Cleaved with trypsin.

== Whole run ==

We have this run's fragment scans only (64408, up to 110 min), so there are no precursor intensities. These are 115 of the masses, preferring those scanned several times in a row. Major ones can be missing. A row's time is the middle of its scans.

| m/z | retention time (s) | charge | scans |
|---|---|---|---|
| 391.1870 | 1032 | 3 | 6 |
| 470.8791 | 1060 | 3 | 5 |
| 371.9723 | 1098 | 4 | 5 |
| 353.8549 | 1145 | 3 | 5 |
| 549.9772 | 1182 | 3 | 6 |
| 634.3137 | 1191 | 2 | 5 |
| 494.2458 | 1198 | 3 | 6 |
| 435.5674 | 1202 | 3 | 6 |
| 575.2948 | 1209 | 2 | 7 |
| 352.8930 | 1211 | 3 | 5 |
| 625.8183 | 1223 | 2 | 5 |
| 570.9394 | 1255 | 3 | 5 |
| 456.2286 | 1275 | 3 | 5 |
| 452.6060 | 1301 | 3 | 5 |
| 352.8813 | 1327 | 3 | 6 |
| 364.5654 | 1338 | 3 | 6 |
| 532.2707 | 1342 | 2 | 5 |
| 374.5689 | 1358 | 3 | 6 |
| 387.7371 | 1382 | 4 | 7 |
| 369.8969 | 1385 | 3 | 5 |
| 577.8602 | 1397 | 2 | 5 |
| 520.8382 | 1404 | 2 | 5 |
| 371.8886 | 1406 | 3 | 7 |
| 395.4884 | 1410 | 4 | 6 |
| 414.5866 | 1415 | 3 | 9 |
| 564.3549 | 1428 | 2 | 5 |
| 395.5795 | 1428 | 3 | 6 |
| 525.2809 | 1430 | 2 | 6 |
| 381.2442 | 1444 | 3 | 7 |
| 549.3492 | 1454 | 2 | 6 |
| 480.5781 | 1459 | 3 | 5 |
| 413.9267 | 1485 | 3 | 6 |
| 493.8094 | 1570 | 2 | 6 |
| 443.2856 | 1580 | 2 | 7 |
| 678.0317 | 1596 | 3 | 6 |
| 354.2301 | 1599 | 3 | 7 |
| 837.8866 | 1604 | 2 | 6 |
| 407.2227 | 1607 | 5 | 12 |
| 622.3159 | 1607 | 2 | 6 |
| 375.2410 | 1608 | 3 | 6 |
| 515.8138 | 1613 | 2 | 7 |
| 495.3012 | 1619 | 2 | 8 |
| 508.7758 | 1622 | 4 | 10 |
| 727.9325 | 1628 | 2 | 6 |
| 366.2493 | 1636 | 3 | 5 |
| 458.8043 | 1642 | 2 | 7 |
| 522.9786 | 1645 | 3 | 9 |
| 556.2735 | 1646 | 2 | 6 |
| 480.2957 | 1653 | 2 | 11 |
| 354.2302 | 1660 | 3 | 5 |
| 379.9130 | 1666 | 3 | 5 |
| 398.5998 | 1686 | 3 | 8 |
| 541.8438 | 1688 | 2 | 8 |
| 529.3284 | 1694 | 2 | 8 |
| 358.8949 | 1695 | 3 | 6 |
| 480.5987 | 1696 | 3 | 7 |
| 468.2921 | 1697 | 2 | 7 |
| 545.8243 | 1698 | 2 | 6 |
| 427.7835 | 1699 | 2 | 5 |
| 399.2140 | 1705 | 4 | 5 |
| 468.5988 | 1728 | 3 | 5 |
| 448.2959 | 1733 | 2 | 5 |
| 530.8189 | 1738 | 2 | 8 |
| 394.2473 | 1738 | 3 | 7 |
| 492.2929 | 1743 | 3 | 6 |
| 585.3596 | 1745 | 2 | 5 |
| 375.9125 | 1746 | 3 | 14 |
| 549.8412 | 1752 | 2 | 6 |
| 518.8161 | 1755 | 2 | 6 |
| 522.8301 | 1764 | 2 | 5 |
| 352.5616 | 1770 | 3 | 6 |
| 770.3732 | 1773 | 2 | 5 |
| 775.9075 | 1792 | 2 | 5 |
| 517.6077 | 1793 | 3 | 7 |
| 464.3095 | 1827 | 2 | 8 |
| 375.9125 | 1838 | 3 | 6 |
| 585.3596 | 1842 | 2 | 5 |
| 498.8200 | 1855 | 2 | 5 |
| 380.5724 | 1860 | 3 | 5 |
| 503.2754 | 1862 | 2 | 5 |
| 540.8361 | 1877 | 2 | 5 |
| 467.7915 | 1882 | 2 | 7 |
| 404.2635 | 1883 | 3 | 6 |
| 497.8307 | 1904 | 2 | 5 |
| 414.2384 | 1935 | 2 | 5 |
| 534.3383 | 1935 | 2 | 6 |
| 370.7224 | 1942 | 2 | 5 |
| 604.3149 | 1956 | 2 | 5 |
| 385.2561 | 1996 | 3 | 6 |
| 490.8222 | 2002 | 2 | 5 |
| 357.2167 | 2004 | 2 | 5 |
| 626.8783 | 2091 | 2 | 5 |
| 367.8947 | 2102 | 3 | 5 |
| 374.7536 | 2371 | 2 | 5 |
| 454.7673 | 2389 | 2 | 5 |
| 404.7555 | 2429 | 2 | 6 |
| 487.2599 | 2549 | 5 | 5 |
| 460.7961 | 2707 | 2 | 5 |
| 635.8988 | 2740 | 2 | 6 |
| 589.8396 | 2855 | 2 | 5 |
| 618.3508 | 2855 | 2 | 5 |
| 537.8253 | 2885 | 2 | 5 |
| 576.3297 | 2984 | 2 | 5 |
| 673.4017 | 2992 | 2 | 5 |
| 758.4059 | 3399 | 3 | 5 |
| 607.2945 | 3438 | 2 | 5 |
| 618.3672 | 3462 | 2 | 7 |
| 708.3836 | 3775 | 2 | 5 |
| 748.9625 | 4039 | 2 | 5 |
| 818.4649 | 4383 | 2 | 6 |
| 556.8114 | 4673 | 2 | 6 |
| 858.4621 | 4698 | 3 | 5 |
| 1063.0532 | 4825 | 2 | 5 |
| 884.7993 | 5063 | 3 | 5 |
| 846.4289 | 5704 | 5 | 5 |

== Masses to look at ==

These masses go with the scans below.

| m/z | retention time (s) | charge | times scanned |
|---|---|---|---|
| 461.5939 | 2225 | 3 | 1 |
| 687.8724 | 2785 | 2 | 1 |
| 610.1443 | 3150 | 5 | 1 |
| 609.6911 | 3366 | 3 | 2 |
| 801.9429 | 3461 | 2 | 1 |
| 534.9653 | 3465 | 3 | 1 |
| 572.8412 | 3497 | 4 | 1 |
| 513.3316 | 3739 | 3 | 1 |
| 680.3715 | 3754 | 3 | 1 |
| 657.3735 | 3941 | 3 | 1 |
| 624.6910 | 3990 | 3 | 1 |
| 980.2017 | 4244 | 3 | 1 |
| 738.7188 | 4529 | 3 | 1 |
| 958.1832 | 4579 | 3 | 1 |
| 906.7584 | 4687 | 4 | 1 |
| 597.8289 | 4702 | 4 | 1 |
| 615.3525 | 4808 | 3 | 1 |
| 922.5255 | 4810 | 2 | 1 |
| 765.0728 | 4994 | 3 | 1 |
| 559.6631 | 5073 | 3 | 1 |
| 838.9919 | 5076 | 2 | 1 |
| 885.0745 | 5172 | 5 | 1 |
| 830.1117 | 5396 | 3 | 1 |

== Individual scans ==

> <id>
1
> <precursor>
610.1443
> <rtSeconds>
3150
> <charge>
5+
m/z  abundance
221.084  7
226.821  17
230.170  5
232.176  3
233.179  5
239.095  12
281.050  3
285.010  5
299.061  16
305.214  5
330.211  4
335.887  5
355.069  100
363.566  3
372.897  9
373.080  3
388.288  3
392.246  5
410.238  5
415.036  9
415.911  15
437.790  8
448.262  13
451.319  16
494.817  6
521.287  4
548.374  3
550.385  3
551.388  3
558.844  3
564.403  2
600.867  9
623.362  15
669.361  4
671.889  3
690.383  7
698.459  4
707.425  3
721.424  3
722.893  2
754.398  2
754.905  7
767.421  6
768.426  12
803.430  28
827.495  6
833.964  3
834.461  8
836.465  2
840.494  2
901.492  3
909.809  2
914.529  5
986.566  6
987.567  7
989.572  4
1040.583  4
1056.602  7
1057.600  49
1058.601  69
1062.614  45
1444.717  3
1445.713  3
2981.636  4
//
Fragment assignments: 690.383 [y9++]; 754.905 [y10++ +E]; 803.430 [y11++ +P]; 901.492 [y13++ +PV]; 437.790 [b2++ +(tmtpro)-K(tmtpro)H]; 494.817 [b3++ +N]; 330.211 [b3+++]; 558.844 [b4++ +Q]; 372.897 [b4+++]; 623.362 [b5++ +E]; 415.911 [b5+++]; 671.889 [b6++ +P]; 448.262 [b6+++]; 721.424 [b7++ +V]; 305.214 [whole tag]
Ranking:
#1 (tmtpro)-K(tmtpro)HNQEPVPETEK(tmtpro)GEWLGR: 0.90

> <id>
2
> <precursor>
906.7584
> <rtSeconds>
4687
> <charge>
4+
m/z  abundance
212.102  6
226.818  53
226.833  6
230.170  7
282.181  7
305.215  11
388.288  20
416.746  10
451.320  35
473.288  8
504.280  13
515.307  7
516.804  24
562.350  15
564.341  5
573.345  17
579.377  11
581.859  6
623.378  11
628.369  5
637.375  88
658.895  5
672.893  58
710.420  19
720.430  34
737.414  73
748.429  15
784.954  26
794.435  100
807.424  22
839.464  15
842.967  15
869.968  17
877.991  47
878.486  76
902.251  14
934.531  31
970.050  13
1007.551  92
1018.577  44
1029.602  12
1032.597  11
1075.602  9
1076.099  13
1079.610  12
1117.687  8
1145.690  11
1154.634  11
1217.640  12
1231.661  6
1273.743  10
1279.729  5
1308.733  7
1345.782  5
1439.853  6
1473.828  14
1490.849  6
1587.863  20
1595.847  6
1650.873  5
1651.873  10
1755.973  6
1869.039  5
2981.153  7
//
Fragment assignments: 451.320 [y1 +K(tmtpro)]; 579.377 [y2 +Q]; 710.420 [y3 +M]; 839.464 [y4 +E]; 1007.551 [y6 +PA]; 504.280 [y6++]; 1439.853 [y7 +K(tmtpro)]; 720.430 [y7++]; 784.954 [y8++ +E]; 877.991 [y9++ +W]; 934.531 [y10++ +I]; 970.050 [y11++ +A]; 1018.577 [y12++ +P]; 1075.602 [y13++ +N]; 416.746 [b4++]; 473.288 [b5++ +I]; 1032.597 [b6 +S]; 516.804 [b6++]; 1145.690 [b7 +I]; 573.345 [b7++]; 1273.743 [b8 +Q]; 637.375 [b8++]; 672.893 [b9++ +A]; 1473.828 [b10 +E]; 737.414 [b10++]; 1587.863 [b11 +N]; 794.435 [b11++]; 842.967 [b12++ +P]; 878.486 [b13++ +A]; 1869.039 [b14 +I]; 1308.733 [b17++ +WEK(tmtpro)]; 562.350 [y2-NH3]; 564.341 [b7-H2O++]; 628.369 [b8-H2O++]; 869.968 [b13-NH3++]; 1117.687 [a7]; 902.251 [precursor-NH3++++]; 212.102 [internal NP]; 282.181 [internal PAI]; 748.429 [internal WEK(tmtpro)]; 1029.602 [internal PAIWEK(tmtpro)]; 305.215 [whole tag]; 1076.099 [y13++ isotope]
Ranking:
#1 (tmtpro)-RLEEISIQAENPAIWEK(tmtpro)PAEMQK(tmtpro) at M+1: 0.99

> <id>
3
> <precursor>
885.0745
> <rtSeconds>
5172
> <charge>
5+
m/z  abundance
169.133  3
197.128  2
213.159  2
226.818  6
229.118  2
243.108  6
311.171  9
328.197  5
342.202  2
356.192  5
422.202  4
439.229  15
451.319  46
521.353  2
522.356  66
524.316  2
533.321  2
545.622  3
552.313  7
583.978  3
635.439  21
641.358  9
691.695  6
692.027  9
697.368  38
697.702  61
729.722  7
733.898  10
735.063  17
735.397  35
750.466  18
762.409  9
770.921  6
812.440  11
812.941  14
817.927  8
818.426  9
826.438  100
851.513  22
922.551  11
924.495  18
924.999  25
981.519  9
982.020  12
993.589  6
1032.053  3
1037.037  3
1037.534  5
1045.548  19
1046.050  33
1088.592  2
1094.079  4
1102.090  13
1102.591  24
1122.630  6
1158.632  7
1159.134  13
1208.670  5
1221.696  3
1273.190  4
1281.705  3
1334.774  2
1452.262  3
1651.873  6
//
Fragment assignments: no assignments
Ranking: unassigned
Several fragments fit a peptide of similar m/z: (tmtpro)-RLVTYQTDANGQPVNQILVEAATDIAK(tmtpro), charge 4, m/z 884.99; its peaks: 451.319 [y1]; 522.356 [y2]; 635.439 [y3]; 750.466 [y4]; 851.513 [y5]; 922.551 [y6]; 993.589 [y7]; 1122.630 [y8]; 1221.696 [y9]; 1281.705 [b8]; 1651.873 [b12]

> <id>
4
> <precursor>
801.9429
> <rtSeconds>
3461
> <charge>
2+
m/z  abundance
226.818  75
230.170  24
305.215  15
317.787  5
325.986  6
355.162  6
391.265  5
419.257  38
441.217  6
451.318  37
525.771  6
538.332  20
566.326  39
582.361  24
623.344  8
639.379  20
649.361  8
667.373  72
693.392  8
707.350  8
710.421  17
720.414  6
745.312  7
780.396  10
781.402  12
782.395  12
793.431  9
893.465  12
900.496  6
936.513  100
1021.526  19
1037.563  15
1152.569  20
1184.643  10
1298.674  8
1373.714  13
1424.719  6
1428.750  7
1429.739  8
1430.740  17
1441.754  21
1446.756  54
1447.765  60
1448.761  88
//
Fragment assignments: 451.318 [y1 +K(tmtpro)]; 582.361 [y2 +M]; 710.421 [y3 +Q]; 936.513 [y5 +PE]; 1037.563 [y6 +T]; 419.257 [b1 +(tmtpro)-N]; 566.326 [b2 +F]; 667.373 [b3 +T]; 893.465 [b5 +PE]; 1021.526 [b6 +Q]; 1152.569 [b7 +M]; 693.392 [y3-NH3]; 649.361 [b3-H2O]; 391.265 [a1]; 538.332 [a2]; 639.379 [a3]; 793.431 [precursor-NH3++]; 355.162 [internal PEQ]; 305.215 [whole tag]
Ranking:
#1 (tmtpro)-NFTPEQMK(tmtpro): 0.99

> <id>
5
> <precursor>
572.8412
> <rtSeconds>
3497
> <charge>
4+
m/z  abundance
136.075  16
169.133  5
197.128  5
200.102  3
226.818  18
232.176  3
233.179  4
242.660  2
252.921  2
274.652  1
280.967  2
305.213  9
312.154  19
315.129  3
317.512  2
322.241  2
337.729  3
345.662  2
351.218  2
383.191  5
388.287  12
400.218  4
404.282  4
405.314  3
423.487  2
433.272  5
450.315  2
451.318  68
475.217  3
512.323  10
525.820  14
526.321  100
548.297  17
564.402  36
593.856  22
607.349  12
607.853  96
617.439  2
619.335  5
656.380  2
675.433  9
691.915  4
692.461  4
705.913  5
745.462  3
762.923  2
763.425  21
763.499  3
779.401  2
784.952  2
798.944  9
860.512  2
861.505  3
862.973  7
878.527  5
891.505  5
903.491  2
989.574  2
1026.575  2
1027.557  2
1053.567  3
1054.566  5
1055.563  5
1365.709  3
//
Fragment assignments: 451.318 [y1 +K(tmtpro)]; 564.402 [y2 +L]; 692.461 [y3 +Q]; 763.499 [y4 +A]; 878.527 [y5 +D]; 433.272 [b1 +(tmtpro)-Q]; 548.297 [b2 +D]; 619.335 [b3 +A]; 526.321 [b4++ +K(tmtpro)]; 607.853 [b5++ +Y]; 656.380 [b6++ +P]; 705.913 [b7++ +V]; 763.425 [b8++ +D]; 798.944 [b9++ +A]; 862.973 [b10++ +Q]; 675.433 [y3-NH3]; 860.512 [y5-H2O]; 861.505 [y5-NH3]; 169.133 [internal PV-CO]; 197.128 [internal PV]; 200.102 [internal AQ]; 312.154 [internal PVD]; 315.129 [internal DAQ]; 383.191 [internal PVDA]; 475.217 [internal YPVD]; 136.075 [immonium Y]; 305.213 [whole tag]
Ranking:
#1 (tmtpro)-QDAK(tmtpro)YPVDAQLK(tmtpro): 0.99

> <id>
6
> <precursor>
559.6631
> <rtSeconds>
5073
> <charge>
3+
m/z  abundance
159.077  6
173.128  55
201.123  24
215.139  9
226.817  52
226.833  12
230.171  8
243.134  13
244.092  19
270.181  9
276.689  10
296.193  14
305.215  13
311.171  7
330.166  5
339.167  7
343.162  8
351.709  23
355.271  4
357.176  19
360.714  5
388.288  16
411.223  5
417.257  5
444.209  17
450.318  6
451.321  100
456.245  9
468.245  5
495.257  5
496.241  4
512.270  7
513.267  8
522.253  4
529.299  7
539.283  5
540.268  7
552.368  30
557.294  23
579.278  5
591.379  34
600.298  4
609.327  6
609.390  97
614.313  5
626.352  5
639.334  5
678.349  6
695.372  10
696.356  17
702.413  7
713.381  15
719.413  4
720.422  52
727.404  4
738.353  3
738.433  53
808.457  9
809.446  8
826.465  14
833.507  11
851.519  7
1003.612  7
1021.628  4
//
Fragment assignments: 451.321 [y1 +K(tmtpro)]; 552.368 [y2 +T]; 276.689 [y2++]; 609.390 [y3 +G]; 738.433 [y4 +E]; 851.519 [y5 +I]; 1021.628 [y7 +GL]; 201.123 [b2 +TV]; 330.166 [b3 +E]; 444.209 [b4 +N]; 557.294 [b5 +I]; 713.381 [b7 +VG]; 826.465 [b8 +L]; 591.379 [y3-H2O]; 296.193 [y3-H2O++]; 720.422 [y4-H2O]; 360.714 [y4-H2O++]; 833.507 [y5-H2O]; 417.257 [y5-H2O++]; 1003.612 [y7-H2O]; 539.283 [b5-H2O]; 540.268 [b5-NH3]; 639.334 [b6-NH3]; 695.372 [b7-H2O]; 696.356 [b7-NH3]; 808.457 [b8-H2O]; 809.446 [b8-NH3]; 173.128 [a2]; 529.299 [a5]; 159.077 [internal GT]; 215.139 [internal IE-CO]; 243.134 [internal IE]; 244.092 [internal EN]; 270.181 [internal IVG]; 339.167 [internal ENI-H2O]; 343.162 [internal VEN]; 357.176 [internal ENI]; 456.245 [internal VENI]; 305.215 [whole tag]
Ranking:
#1 TVENIVGLIEGTK(tmtpro): 0.99

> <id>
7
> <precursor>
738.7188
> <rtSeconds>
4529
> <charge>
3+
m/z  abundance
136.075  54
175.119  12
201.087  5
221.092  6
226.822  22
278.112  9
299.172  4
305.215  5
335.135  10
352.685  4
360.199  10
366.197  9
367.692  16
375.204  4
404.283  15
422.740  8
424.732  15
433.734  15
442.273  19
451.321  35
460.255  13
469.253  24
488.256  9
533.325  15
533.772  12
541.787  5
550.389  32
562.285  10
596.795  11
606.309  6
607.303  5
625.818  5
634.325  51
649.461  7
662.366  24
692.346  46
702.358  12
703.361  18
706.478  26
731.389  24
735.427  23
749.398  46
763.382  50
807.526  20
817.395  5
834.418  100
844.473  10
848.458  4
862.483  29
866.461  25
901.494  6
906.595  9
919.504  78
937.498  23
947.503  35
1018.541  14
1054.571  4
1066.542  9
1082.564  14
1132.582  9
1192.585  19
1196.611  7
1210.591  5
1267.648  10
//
Fragment assignments: 175.119 [y1 +R]; 360.199 [y3 +GQ]; 488.256 [y4 +Q]; 692.346 [y6 +GF]; 763.382 [y7 +A]; 834.418 [y8 +A]; 947.503 [y9 +I]; 1018.541 [y10 +A]; 1132.582 [y11 +N]; 404.283 [b1 +(tmtpro)-V]; 533.325 [b2 +E]; 662.366 [b3 +E]; 749.398 [b4 +S]; 862.483 [b5 +L]; 919.504 [b6 +G]; 1082.564 [b7 +Y]; 1196.611 [b8 +N]; 1267.648 [b9 +A]; 817.395 [y8-NH3]; 731.389 [b4-H2O]; 844.473 [b5-H2O]; 901.494 [b6-H2O]; 1054.571 [a7]; 221.092 [internal GY]; 278.112 [internal YN]; 299.172 [internal NAI]; 335.135 [internal GYN]; 136.075 [immonium Y]; 305.215 [whole tag]
Ranking:
#1 (tmtpro)-VEESLGYNAIAAGFQGQR: 0.99

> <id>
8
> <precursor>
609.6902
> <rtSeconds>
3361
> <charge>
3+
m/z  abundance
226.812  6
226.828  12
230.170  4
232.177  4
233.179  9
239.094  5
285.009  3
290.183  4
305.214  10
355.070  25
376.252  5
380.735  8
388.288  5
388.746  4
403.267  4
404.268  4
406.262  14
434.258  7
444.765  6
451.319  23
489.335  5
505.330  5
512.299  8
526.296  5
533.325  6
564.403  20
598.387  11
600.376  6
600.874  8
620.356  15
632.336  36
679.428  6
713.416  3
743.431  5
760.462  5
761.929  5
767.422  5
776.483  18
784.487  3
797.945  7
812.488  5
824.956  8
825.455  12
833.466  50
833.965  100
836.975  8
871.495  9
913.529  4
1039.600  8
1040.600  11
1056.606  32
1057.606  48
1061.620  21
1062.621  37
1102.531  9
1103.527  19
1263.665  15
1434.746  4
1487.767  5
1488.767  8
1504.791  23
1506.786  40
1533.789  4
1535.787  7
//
Fragment assignments: 451.319 [y1 +K(tmtpro)]; 564.403 [y2 +L]; 679.428 [y3 +D]; 776.483 [y4 +P]; 388.746 [y4++]; 376.252 [b1 +(tmtpro)-A]; 489.335 [b2 +L]; 760.462 [b4 +RD]; 380.735 [b4++]; 444.765 [b5++ +Q]; 526.296 [b6++ +Y]; 1263.665 [b8 +PD]; 632.336 [b8++]; 743.431 [b4-NH3]; 871.495 [b5-NH3]; 305.214 [whole tag]
Ranking:
#1 (tmtpro)-ALRDQYPDLK(tmtpro): 0.99

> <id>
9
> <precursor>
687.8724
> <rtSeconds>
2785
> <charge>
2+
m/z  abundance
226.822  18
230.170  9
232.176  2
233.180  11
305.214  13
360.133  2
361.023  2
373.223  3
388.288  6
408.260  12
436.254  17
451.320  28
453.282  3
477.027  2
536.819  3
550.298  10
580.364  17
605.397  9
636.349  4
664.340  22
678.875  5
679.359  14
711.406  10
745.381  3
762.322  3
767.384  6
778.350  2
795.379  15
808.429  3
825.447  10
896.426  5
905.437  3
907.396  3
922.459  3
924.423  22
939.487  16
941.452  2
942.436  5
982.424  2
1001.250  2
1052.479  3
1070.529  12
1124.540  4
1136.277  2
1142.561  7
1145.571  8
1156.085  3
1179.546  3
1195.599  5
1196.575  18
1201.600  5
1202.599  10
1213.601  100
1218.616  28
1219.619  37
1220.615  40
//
Fragment assignments: 451.320 [y1 +K(tmtpro)]; 580.364 [y2 +Q(deam)]; 711.406 [y3 +M]; 825.447 [y4 +N]; 939.487 [y6 +GG]; 436.254 [b1 +(tmtpro)-M]; 550.298 [b3 +GG]; 664.340 [b4 +N]; 795.379 [b5 +M]; 924.423 [b6 +Q(deam)]; 922.459 [y6-NH3]; 778.350 [b5-NH3]; 907.396 [b6-NH3]; 408.260 [a1]; 636.349 [a4]; 767.384 [a5]; 896.426 [a6]; 679.359 [precursor-NH3++]; 360.133 [internal GGNM]; 305.214 [whole tag]
Ranking:
#1 (tmtpro)-MGGNMQ(deam)K(tmtpro): 0.99

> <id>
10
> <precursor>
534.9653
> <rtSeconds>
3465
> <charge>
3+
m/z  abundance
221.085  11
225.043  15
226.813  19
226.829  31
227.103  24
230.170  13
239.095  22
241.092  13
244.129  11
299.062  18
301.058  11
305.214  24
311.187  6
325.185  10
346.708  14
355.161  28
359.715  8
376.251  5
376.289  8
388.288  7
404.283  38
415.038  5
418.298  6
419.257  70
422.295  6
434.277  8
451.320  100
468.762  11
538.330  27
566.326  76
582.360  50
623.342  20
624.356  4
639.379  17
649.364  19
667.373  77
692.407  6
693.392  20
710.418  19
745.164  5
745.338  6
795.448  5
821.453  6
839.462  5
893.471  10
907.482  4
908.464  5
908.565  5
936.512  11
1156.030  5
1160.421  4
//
Same neutral mass as scan 4, in a different charge state and at about the same time. Recurring here: that scan's b1, b2, b3, b5, y1, y2, y3 and y5.
Fragment assignments: 451.320 [y1 +K(tmtpro)]; 582.360 [y2 +M]; 710.418 [y3 +Q]; 839.462 [y4 +E]; 936.512 [y5 +P]; 468.762 [y5++]; 419.257 [b1 +(tmtpro)-N]; 566.326 [b2 +F]; 667.373 [b3 +T]; 893.471 [b5 +PE]; 692.407 [y3-H2O]; 693.392 [y3-NH3]; 821.453 [y4-H2O]; 649.364 [b3-H2O]; 538.330 [a2]; 639.379 [a3]; 227.103 [internal PE]; 355.161 [internal PEQ]; 305.214 [whole tag]
Ranking:
#1 (tmtpro)-NFTPEQMK(tmtpro): 0.99

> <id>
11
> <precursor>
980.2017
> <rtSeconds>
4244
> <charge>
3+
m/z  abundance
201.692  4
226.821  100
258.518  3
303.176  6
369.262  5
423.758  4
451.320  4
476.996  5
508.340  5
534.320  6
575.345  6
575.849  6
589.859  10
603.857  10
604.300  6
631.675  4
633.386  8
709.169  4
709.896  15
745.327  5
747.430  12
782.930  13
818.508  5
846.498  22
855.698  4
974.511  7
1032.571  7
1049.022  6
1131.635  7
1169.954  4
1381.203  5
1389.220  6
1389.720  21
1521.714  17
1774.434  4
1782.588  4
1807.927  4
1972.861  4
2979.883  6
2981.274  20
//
Fragment assignments: 303.176 [y2 +QR]; 604.300 [y5 +TAE]; 575.345 [y7++ +K(tmtpro)L]; 782.930 [y12++]; 1807.927 [y14 +QD]; 534.320 [b3 +(tmtpro)-ATG]; 633.386 [b4 +V]; 747.430 [b5 +N]; 846.498 [b6 +V]; 1032.571 [b7 +W]; 1131.635 [b8 +V]; 974.511 [precursor-NH3+++]; 575.849 [y7++ isotope]
Ranking:
#1 (tmtpro)-ATGVNVWVQDGSGVDK(tmtpro)LTAEQR: 0.90

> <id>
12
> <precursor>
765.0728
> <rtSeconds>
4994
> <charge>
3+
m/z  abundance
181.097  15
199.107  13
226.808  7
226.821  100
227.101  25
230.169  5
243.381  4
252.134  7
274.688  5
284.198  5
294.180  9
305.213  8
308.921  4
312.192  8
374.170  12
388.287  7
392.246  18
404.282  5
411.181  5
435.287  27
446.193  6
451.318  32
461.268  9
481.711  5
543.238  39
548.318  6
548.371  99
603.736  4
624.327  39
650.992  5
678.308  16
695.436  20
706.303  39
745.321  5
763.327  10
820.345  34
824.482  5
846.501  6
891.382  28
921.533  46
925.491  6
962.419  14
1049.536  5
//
Fragment assignments: 451.318 [y1 +K(tmtpro)]; 548.371 [y2 +P]; 274.688 [y2++]; 695.436 [y3 +F]; 824.482 [y4 +E]; 921.533 [y5 +P]; 461.268 [y5++]; 392.246 [b1 +(tmtpro)-S]; 543.238 [b2 +C(triox)]; 706.303 [b3 +Y]; 763.327 [b4 +G]; 820.345 [b5 +G]; 891.382 [b6 +A]; 962.419 [b7 +A]; 678.308 [a3]; 181.097 [internal PT-H2O]; 199.107 [internal PT]; 227.101 [internal PE]; 294.180 [internal PTL-H2O]; 312.192 [internal PTL]; 374.170 [internal PEF]; 305.213 [whole tag]
Ranking:
#1 (tmtpro)-SC(triox)YGGAAPTLVPEFPK(tmtpro): 0.90

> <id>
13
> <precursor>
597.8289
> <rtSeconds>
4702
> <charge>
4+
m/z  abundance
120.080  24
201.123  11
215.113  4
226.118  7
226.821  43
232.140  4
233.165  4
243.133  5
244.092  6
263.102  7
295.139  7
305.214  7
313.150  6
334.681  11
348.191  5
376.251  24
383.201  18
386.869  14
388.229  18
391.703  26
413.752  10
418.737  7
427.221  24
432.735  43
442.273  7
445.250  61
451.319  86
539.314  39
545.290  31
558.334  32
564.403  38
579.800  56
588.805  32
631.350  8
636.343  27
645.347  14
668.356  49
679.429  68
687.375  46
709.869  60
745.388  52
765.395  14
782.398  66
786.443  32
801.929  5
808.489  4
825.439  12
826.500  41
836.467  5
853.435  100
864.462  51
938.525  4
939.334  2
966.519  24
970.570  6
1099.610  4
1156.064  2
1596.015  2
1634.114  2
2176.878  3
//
Fragment assignments: 232.140 [y2 +GR]; 388.229 [y4 +GV]; 445.250 [y5 +G]; 558.334 [y6 +L]; 687.375 [y7 +E]; 786.443 [y8 +V]; 970.570 [y10 +AL]; 1099.610 [y11 +E]; 442.273 [b1 +(tmtpro)-H]; 765.395 [b4 +HGE]; 383.201 [b4++]; 864.462 [b5 +V]; 432.735 [b5++]; 545.290 [b7++ +PQ]; 588.805 [b8++ +S]; 645.347 [b9++ +L]; 709.869 [b10++ +E]; 745.388 [b11++ +A]; 801.929 [b12++ +L]; 215.113 [y2-NH3]; 579.800 [b8-H2O++]; 836.467 [a5]; 201.123 [internal SL]; 226.118 [internal PQ]; 243.133 [internal LE]; 295.139 [internal PQS-H2O]; 313.150 [internal PQS]; 305.214 [whole tag]
Ranking:
#1 (tmtpro)-HHGEVPQSLEALVELGGVGR: 0.99

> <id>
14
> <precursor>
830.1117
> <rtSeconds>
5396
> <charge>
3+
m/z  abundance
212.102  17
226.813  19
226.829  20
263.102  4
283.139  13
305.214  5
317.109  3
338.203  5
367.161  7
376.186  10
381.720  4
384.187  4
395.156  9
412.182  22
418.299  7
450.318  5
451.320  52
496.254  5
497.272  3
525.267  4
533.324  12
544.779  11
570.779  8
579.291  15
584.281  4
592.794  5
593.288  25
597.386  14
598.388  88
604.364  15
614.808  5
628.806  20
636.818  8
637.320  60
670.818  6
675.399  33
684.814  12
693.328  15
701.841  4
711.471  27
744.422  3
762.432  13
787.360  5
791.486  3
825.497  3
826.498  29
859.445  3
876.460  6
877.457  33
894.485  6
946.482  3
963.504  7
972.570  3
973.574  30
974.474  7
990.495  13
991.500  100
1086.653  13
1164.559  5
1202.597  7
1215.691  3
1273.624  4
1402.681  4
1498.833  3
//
Fragment assignments: 451.320 [y1 +K(tmtpro)]; 598.388 [y2 +F]; 711.471 [y3 +I]; 826.498 [y4 +D]; 973.574 [y5 +F]; 1086.653 [y6 +L]; 1215.691 [y7 +E]; 418.299 [b1 +(tmtpro)-L]; 533.324 [b2 +D]; 604.364 [b3 +A]; 675.399 [b4 +A]; 762.432 [b5 +S]; 877.457 [b6 +D]; 991.500 [b7 +N]; 1202.597 [b9 +PN]; 1273.624 [b10 +A]; 1402.681 [b11 +E]; 744.422 [b5-H2O]; 859.445 [b6-H2O]; 974.474 [b7-NH3]; 963.504 [a7]; 212.102 [internal NP]; 263.102 [internal FD]; 283.139 [internal PNA]; 317.109 [internal SDN]; 376.186 [internal LFD]; 412.182 [internal PNAE]; 525.267 [internal PNAEL]; 305.214 [whole tag]
Ranking:
#1 (tmtpro)-LDAASDNPNAELFDIFK(tmtpro): 0.99

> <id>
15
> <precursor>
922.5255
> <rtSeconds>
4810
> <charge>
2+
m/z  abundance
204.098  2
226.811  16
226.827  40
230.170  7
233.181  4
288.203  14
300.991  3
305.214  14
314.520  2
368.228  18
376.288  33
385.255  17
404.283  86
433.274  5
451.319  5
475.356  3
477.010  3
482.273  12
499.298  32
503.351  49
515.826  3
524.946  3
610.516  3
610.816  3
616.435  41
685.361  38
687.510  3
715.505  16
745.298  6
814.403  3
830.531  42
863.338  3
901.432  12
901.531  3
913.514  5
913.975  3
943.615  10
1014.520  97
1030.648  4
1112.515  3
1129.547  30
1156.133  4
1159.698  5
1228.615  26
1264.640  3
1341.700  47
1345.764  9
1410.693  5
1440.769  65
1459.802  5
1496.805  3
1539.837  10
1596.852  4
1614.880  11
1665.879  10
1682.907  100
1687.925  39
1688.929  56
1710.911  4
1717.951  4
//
Fragment assignments: 288.203 [y2 +IR]; 385.255 [y3 +P]; 499.298 [y4 +N]; 685.361 [y6 +GE]; 814.403 [y7 +E]; 901.432 [y8 +S]; 1014.520 [y9 +I]; 1129.547 [y10 +D]; 1228.615 [y11 +V]; 1341.700 [y12 +L]; 1440.769 [y13 +V]; 404.283 [b1 +(tmtpro)-V]; 503.351 [b2 +V]; 616.435 [b3 +L]; 715.505 [b4 +V]; 830.531 [b5 +D]; 943.615 [b6 +I]; 1030.648 [b7 +S]; 1159.698 [b8 +E]; 1345.764 [b10 +GE]; 1459.802 [b11 +N]; 368.228 [y3-NH3]; 482.273 [y4-NH3]; 1112.515 [y10-NH3]; 376.288 [a1]; 475.356 [a2]; 687.510 [a4]; 913.514 [precursor-H2O++]; 305.214 [whole tag]
Ranking:
#1 (tmtpro)-VVLVDISEGENPIR: 0.99

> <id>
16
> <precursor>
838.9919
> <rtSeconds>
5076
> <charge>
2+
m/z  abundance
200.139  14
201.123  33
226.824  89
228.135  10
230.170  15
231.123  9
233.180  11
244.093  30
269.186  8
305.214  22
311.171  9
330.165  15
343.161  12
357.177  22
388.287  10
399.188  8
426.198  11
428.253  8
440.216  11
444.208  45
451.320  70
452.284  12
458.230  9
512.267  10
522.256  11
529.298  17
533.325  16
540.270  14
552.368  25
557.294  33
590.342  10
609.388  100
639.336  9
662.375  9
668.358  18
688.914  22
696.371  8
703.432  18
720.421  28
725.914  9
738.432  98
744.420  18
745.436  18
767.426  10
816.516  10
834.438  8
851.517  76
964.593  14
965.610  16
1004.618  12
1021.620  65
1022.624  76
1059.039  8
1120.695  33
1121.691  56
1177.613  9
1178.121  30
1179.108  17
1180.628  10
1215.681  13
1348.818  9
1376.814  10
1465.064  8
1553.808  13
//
The same neutral mass as scan 6, at another charge and at about the same time. The peaks in common include scan 6's b4, b5, y1, y2, y3, y4, y5 and y7.
Fragment assignments: 451.320 [y1 +K(tmtpro)]; 552.368 [y2 +T]; 609.388 [y3 +G]; 738.432 [y4 +E]; 851.517 [y5 +I]; 964.593 [y6 +L]; 1021.620 [y7 +G]; 1120.695 [y8 +V]; 201.123 [b2 +TV]; 330.165 [b3 +E]; 444.208 [b4 +N]; 557.294 [b5 +I]; 720.421 [y4-H2O]; 426.198 [b4-H2O]; 540.270 [b5-NH3]; 639.336 [b6-NH3]; 529.298 [a5]; 200.139 [internal NI-CO]; 228.135 [internal NI]; 244.093 [internal EN]; 343.161 [internal VEN]; 357.177 [internal ENI]; 305.214 [whole tag]; 1022.624 [y7 isotope]
Ranking:
#1 TVENIVGLIEGTK(tmtpro): 0.99

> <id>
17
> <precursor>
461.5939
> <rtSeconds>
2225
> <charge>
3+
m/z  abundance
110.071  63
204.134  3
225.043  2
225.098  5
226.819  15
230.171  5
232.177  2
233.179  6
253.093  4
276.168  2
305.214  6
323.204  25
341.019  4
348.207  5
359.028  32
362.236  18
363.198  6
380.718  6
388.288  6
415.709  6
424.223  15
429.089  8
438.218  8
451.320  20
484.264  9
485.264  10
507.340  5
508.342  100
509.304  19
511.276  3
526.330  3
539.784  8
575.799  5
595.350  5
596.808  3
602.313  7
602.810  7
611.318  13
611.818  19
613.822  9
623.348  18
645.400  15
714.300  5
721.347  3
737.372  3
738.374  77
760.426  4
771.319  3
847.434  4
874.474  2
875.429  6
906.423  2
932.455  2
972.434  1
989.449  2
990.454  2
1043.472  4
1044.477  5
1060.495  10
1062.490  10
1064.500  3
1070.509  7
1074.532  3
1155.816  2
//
Fragment assignments: 451.320 [y1 +K(tmtpro)]; 508.342 [y2 +G]; 645.400 [y3 +H]; 323.204 [y3++]; 760.426 [y4 +D]; 380.718 [y4++]; 874.474 [y5 +N]; 511.276 [y6++ +F]; 362.236 [b1 +(tmtpro)-G]; 509.304 [b2 +F]; 623.348 [b3 +N]; 738.374 [b4 +D]; 875.429 [b5 +H]; 438.218 [b5++]; 932.455 [b6 +G]; 721.347 [b4-NH3]; 595.350 [a3]; 847.434 [a5]; 225.098 [internal DH-CO]; 253.093 [internal DH]; 110.071 [immonium H]; 305.214 [whole tag]
Ranking:
#1 (tmtpro)-GFNDHGK(tmtpro): 0.99

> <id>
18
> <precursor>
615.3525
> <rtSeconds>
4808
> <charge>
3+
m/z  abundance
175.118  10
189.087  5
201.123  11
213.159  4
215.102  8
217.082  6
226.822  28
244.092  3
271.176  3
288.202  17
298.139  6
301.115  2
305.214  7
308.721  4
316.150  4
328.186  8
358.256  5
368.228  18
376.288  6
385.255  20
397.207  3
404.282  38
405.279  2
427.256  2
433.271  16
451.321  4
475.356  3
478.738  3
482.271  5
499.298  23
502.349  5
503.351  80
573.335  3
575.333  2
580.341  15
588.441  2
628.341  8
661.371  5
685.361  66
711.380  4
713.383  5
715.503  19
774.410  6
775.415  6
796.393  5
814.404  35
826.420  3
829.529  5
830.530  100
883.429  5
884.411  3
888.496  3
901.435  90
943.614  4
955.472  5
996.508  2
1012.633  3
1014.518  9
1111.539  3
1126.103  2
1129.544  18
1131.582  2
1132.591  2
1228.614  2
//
Same neutral mass as scan 15, in a different charge state and at about the same time. The peaks in common include scan 15's y3, y4, y6, y7, y8, y9, y10 and y11.
Fragment assignments: 175.118 [y1 +R]; 288.202 [y2 +I]; 385.255 [y3 +P]; 499.298 [y4 +N]; 628.341 [y5 +E]; 685.361 [y6 +G]; 814.404 [y7 +E]; 901.435 [y8 +S]; 1014.518 [y9 +I]; 1129.544 [y10 +D]; 1228.614 [y11 +V]; 404.282 [b1 +(tmtpro)-V]; 503.351 [b2 +V]; 715.503 [b4 +LV]; 830.530 [b5 +D]; 943.614 [b6 +I]; 271.176 [y2-NH3]; 368.228 [y3-NH3]; 482.271 [y4-NH3]; 796.393 [y7-H2O]; 883.429 [y8-H2O]; 884.411 [y8-NH3]; 996.508 [y9-H2O]; 1111.539 [y10-H2O]; 1012.633 [b7-H2O]; 376.288 [a1]; 475.356 [a2]; 588.441 [a3]; 189.087 [internal SE-CO]; 201.123 [internal IS]; 213.159 [internal VL]; 215.102 [internal VD]; 217.082 [internal SE]; 244.092 [internal EN]; 298.139 [internal DIS-H2O]; 301.115 [internal GEN]; 316.150 [internal DIS]; 328.186 [internal LVD]; 427.256 [internal VLVD]; 305.214 [whole tag]
Ranking:
#1 (tmtpro)-VVLVDISEGENPIR: 0.99

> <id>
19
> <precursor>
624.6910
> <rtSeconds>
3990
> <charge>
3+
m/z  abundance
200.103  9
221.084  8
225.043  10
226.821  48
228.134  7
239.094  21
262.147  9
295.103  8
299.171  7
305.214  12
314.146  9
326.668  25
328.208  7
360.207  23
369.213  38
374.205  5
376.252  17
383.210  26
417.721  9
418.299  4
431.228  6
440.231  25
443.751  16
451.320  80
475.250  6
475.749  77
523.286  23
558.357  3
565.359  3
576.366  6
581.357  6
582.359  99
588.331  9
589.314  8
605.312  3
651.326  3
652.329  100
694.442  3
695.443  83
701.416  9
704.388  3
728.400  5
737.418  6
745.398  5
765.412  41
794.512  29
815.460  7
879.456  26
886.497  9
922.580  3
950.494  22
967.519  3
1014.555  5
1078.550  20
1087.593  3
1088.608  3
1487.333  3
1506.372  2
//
Fragment assignments: 451.320 [y1 +K(tmtpro)]; 582.359 [y2 +M]; 695.443 [y3 +I]; 794.512 [y4 +V]; 376.252 [b1 +(tmtpro)-A]; 523.286 [b2 +M(ox)]; 652.329 [b3 +E]; 765.412 [b4 +I]; 879.456 [b5 +N]; 950.494 [b6 +A]; 1078.550 [b7 +Q]; 588.331 [b3-CH4SO]; 701.416 [b4-CH4SO]; 815.460 [b5-CH4SO]; 886.497 [b6-CH4SO]; 1014.555 [b7-CH4SO]; 737.418 [a4]; 200.103 [internal AQ]; 228.134 [internal IN]; 299.171 [internal INA]; 314.146 [internal NAQ]; 305.214 [whole tag]
Ranking:
#1 (tmtpro)-AM(ox)EINAQVIMK(tmtpro): 0.99

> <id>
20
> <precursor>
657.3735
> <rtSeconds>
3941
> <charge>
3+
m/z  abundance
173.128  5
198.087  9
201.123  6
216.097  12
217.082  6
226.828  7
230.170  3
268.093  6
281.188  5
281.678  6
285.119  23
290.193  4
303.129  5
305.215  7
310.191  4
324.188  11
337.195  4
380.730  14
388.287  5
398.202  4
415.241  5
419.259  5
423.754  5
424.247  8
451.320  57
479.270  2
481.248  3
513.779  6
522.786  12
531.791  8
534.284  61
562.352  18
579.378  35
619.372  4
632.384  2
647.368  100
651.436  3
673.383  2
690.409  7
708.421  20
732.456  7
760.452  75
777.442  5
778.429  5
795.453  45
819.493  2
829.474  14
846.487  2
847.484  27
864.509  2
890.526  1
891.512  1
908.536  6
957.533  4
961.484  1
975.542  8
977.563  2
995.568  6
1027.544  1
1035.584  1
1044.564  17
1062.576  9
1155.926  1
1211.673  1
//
Fragment assignments: 451.320 [y1 +K(tmtpro)]; 579.378 [y2 +Q]; 290.193 [y2++]; 708.421 [y3 +E]; 795.453 [y4 +S]; 908.536 [y5 +L]; 995.568 [y6 +S]; 419.259 [b1 +(tmtpro)-N]; 534.284 [b2 +D]; 647.368 [b3 +L]; 760.452 [b4 +L]; 847.484 [b5 +S]; 975.542 [b6 +Q]; 1062.576 [b7 +S]; 562.352 [y2-NH3]; 281.678 [y2-NH3++]; 690.409 [y3-H2O]; 777.442 [y4-H2O]; 778.429 [y4-NH3]; 890.526 [y5-H2O]; 891.512 [y5-NH3]; 977.563 [y6-H2O]; 829.474 [b5-H2O]; 957.533 [b6-H2O]; 1044.564 [b7-H2O]; 619.372 [a3]; 732.456 [a4]; 819.493 [a5]; 173.128 [internal LS-CO]; 198.087 [internal SQ-H2O]; 201.123 [internal LS]; 216.097 [internal SQ]; 217.082 [internal SE]; 285.119 [internal SQS-H2O]; 303.129 [internal SQS]; 305.215 [whole tag]
Ranking:
#1 (tmtpro)-NDLLSQSLSEQK(tmtpro): 0.99

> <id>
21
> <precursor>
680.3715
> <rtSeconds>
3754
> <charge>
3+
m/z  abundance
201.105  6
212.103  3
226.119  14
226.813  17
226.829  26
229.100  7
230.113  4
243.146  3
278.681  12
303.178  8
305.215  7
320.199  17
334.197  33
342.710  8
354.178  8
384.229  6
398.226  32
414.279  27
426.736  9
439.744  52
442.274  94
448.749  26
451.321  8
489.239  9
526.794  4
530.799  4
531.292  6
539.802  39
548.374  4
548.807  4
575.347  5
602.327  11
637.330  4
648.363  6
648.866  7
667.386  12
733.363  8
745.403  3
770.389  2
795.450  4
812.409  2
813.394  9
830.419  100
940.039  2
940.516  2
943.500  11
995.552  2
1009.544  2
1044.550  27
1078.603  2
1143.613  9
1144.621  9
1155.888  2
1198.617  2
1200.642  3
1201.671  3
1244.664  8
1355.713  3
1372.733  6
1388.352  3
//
Fragment assignments: 303.178 [y3 +GAR]; 489.239 [y5 +GE]; 602.327 [y6 +I]; 733.363 [y7 +M]; 830.419 [y8 +P]; 943.500 [y9 +I]; 1044.550 [y10 +T]; 1143.613 [y11 +V]; 1244.664 [y12 +T]; 1372.733 [y13 +Q]; 442.274 [b1 +(tmtpro)-H]; 667.386 [b3 +PQ]; 334.197 [b3++]; 795.450 [b4 +Q]; 398.226 [b4++]; 448.749 [b5++ +T]; 995.552 [b6 +V]; 548.807 [b7++ +T]; 812.409 [y8-H2O]; 813.394 [y8-NH3]; 1355.713 [y13-NH3]; 439.744 [b5-H2O++]; 1078.603 [b7-H2O]; 539.802 [b7-H2O++]; 414.279 [a1]; 201.105 [internal PM-CO]; 212.103 [internal QT-H2O]; 226.119 [internal PQ]; 229.100 [internal PM]; 230.113 [internal QT]; 354.178 [internal PQQ]; 305.215 [whole tag]; 1144.621 [y11 isotope]
Ranking:
#1 (tmtpro)-HPQQTVTIPMIGEGAR: 0.99

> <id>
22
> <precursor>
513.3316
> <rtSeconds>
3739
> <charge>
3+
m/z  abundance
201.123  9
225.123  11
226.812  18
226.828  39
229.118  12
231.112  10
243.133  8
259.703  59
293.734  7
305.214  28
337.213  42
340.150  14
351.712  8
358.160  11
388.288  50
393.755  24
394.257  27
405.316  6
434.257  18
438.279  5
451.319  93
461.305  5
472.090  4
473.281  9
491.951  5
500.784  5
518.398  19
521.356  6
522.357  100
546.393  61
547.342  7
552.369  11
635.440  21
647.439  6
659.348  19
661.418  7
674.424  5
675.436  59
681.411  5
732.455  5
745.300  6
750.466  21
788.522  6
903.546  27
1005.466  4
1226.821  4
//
Fragment assignments: 451.319 [y1 +K(tmtpro)]; 522.357 [y2 +A]; 635.440 [y3 +L]; 750.466 [y4 +D]; 546.393 [b2 +K(tmtpro)I]; 675.436 [b3 +E]; 788.522 [b4 +L]; 903.546 [b5 +D]; 732.455 [y4-H2O]; 405.316 [a1]; 518.398 [a2]; 647.439 [a3]; 201.123 [internal LD-CO]; 225.123 [internal IE-H2O]; 229.118 [internal LD]; 243.133 [internal IE]; 340.150 [internal ELD-H2O]; 358.160 [internal ELD]; 305.214 [whole tag]
Ranking:
#1 K(tmtpro)IELDLAK(tmtpro): 0.95

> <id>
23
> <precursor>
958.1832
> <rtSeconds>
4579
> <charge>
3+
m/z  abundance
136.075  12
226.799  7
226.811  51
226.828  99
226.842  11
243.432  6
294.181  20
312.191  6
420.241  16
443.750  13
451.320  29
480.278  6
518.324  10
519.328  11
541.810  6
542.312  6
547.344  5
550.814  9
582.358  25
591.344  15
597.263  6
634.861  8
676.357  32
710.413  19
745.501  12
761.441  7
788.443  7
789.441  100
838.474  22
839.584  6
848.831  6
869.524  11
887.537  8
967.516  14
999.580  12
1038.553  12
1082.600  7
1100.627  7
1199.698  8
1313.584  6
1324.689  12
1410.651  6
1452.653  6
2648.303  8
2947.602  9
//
Fragment assignments: 451.320 [y1 +K(tmtpro)]; 582.358 [y2 +M]; 710.413 [y3 +Q]; 838.474 [y5 +GA]; 967.516 [y6 +E]; 1038.553 [y7 +A]; 1324.689 [y10 +GQT]; 420.241 [b1 +(tmtpro)-N(deam)]; 676.357 [b3 +QQ]; 789.441 [b4 +L]; 999.580 [b6 +PL]; 1100.627 [b7 +T]; 1199.698 [b8 +V]; 1082.600 [b7-H2O]; 761.441 [a4]; 294.181 [internal PLT-H2O]; 312.191 [internal PLT]; 136.075 [immonium Y]
Ranking:
#1 (tmtpro)-N(deam)QQLPLTVSYVGQTAEGAQMK(tmtpro): 0.95

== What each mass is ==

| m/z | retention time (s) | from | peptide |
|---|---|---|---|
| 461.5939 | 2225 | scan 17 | (tmtpro)-GFNDHGK(tmtpro) |
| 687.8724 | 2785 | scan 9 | (tmtpro)-MGGNMQ(deam)K(tmtpro) |
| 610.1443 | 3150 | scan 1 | (tmtpro)-K(tmtpro)HNQEPVPETEK(tmtpro)GEWLGR |
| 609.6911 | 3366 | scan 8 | (tmtpro)-ALRDQYPDLK(tmtpro) |
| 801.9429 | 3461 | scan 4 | (tmtpro)-NFTPEQMK(tmtpro) |
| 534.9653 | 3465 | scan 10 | (tmtpro)-NFTPEQMK(tmtpro) |
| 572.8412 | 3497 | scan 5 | (tmtpro)-QDAK(tmtpro)YPVDAQLK(tmtpro) |
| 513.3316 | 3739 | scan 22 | K(tmtpro)IELDLAK(tmtpro) |
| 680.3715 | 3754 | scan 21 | (tmtpro)-HPQQTVTIPMIGEGAR |
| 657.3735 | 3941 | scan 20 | (tmtpro)-NDLLSQSLSEQK(tmtpro) |
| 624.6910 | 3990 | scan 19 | (tmtpro)-AM(ox)EINAQVIMK(tmtpro) |
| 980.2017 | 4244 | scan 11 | (tmtpro)-ATGVNVWVQDGSGVDK(tmtpro)LTAEQR |
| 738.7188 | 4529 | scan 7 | (tmtpro)-VEESLGYNAIAAGFQGQR |
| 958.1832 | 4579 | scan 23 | (tmtpro)-N(deam)QQLPLTVSYVGQTAEGAQMK(tmtpro) |
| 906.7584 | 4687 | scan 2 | (tmtpro)-RLEEISIQAENPAIWEK(tmtpro)PAEMQK(tmtpro) at M+1 |
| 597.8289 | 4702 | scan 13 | (tmtpro)-HHGEVPQSLEALVELGGVGR |
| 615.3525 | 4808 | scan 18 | (tmtpro)-VVLVDISEGENPIR |
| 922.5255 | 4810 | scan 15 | (tmtpro)-VVLVDISEGENPIR |
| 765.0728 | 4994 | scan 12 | (tmtpro)-SC(triox)YGGAAPTLVPEFPK(tmtpro) |
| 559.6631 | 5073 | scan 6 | TVENIVGLIEGTK(tmtpro) |
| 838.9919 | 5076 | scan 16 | TVENIVGLIEGTK(tmtpro) |
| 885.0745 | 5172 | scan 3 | unknown |
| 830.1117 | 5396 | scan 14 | (tmtpro)-LDAASDNPNAELFDIFK(tmtpro) |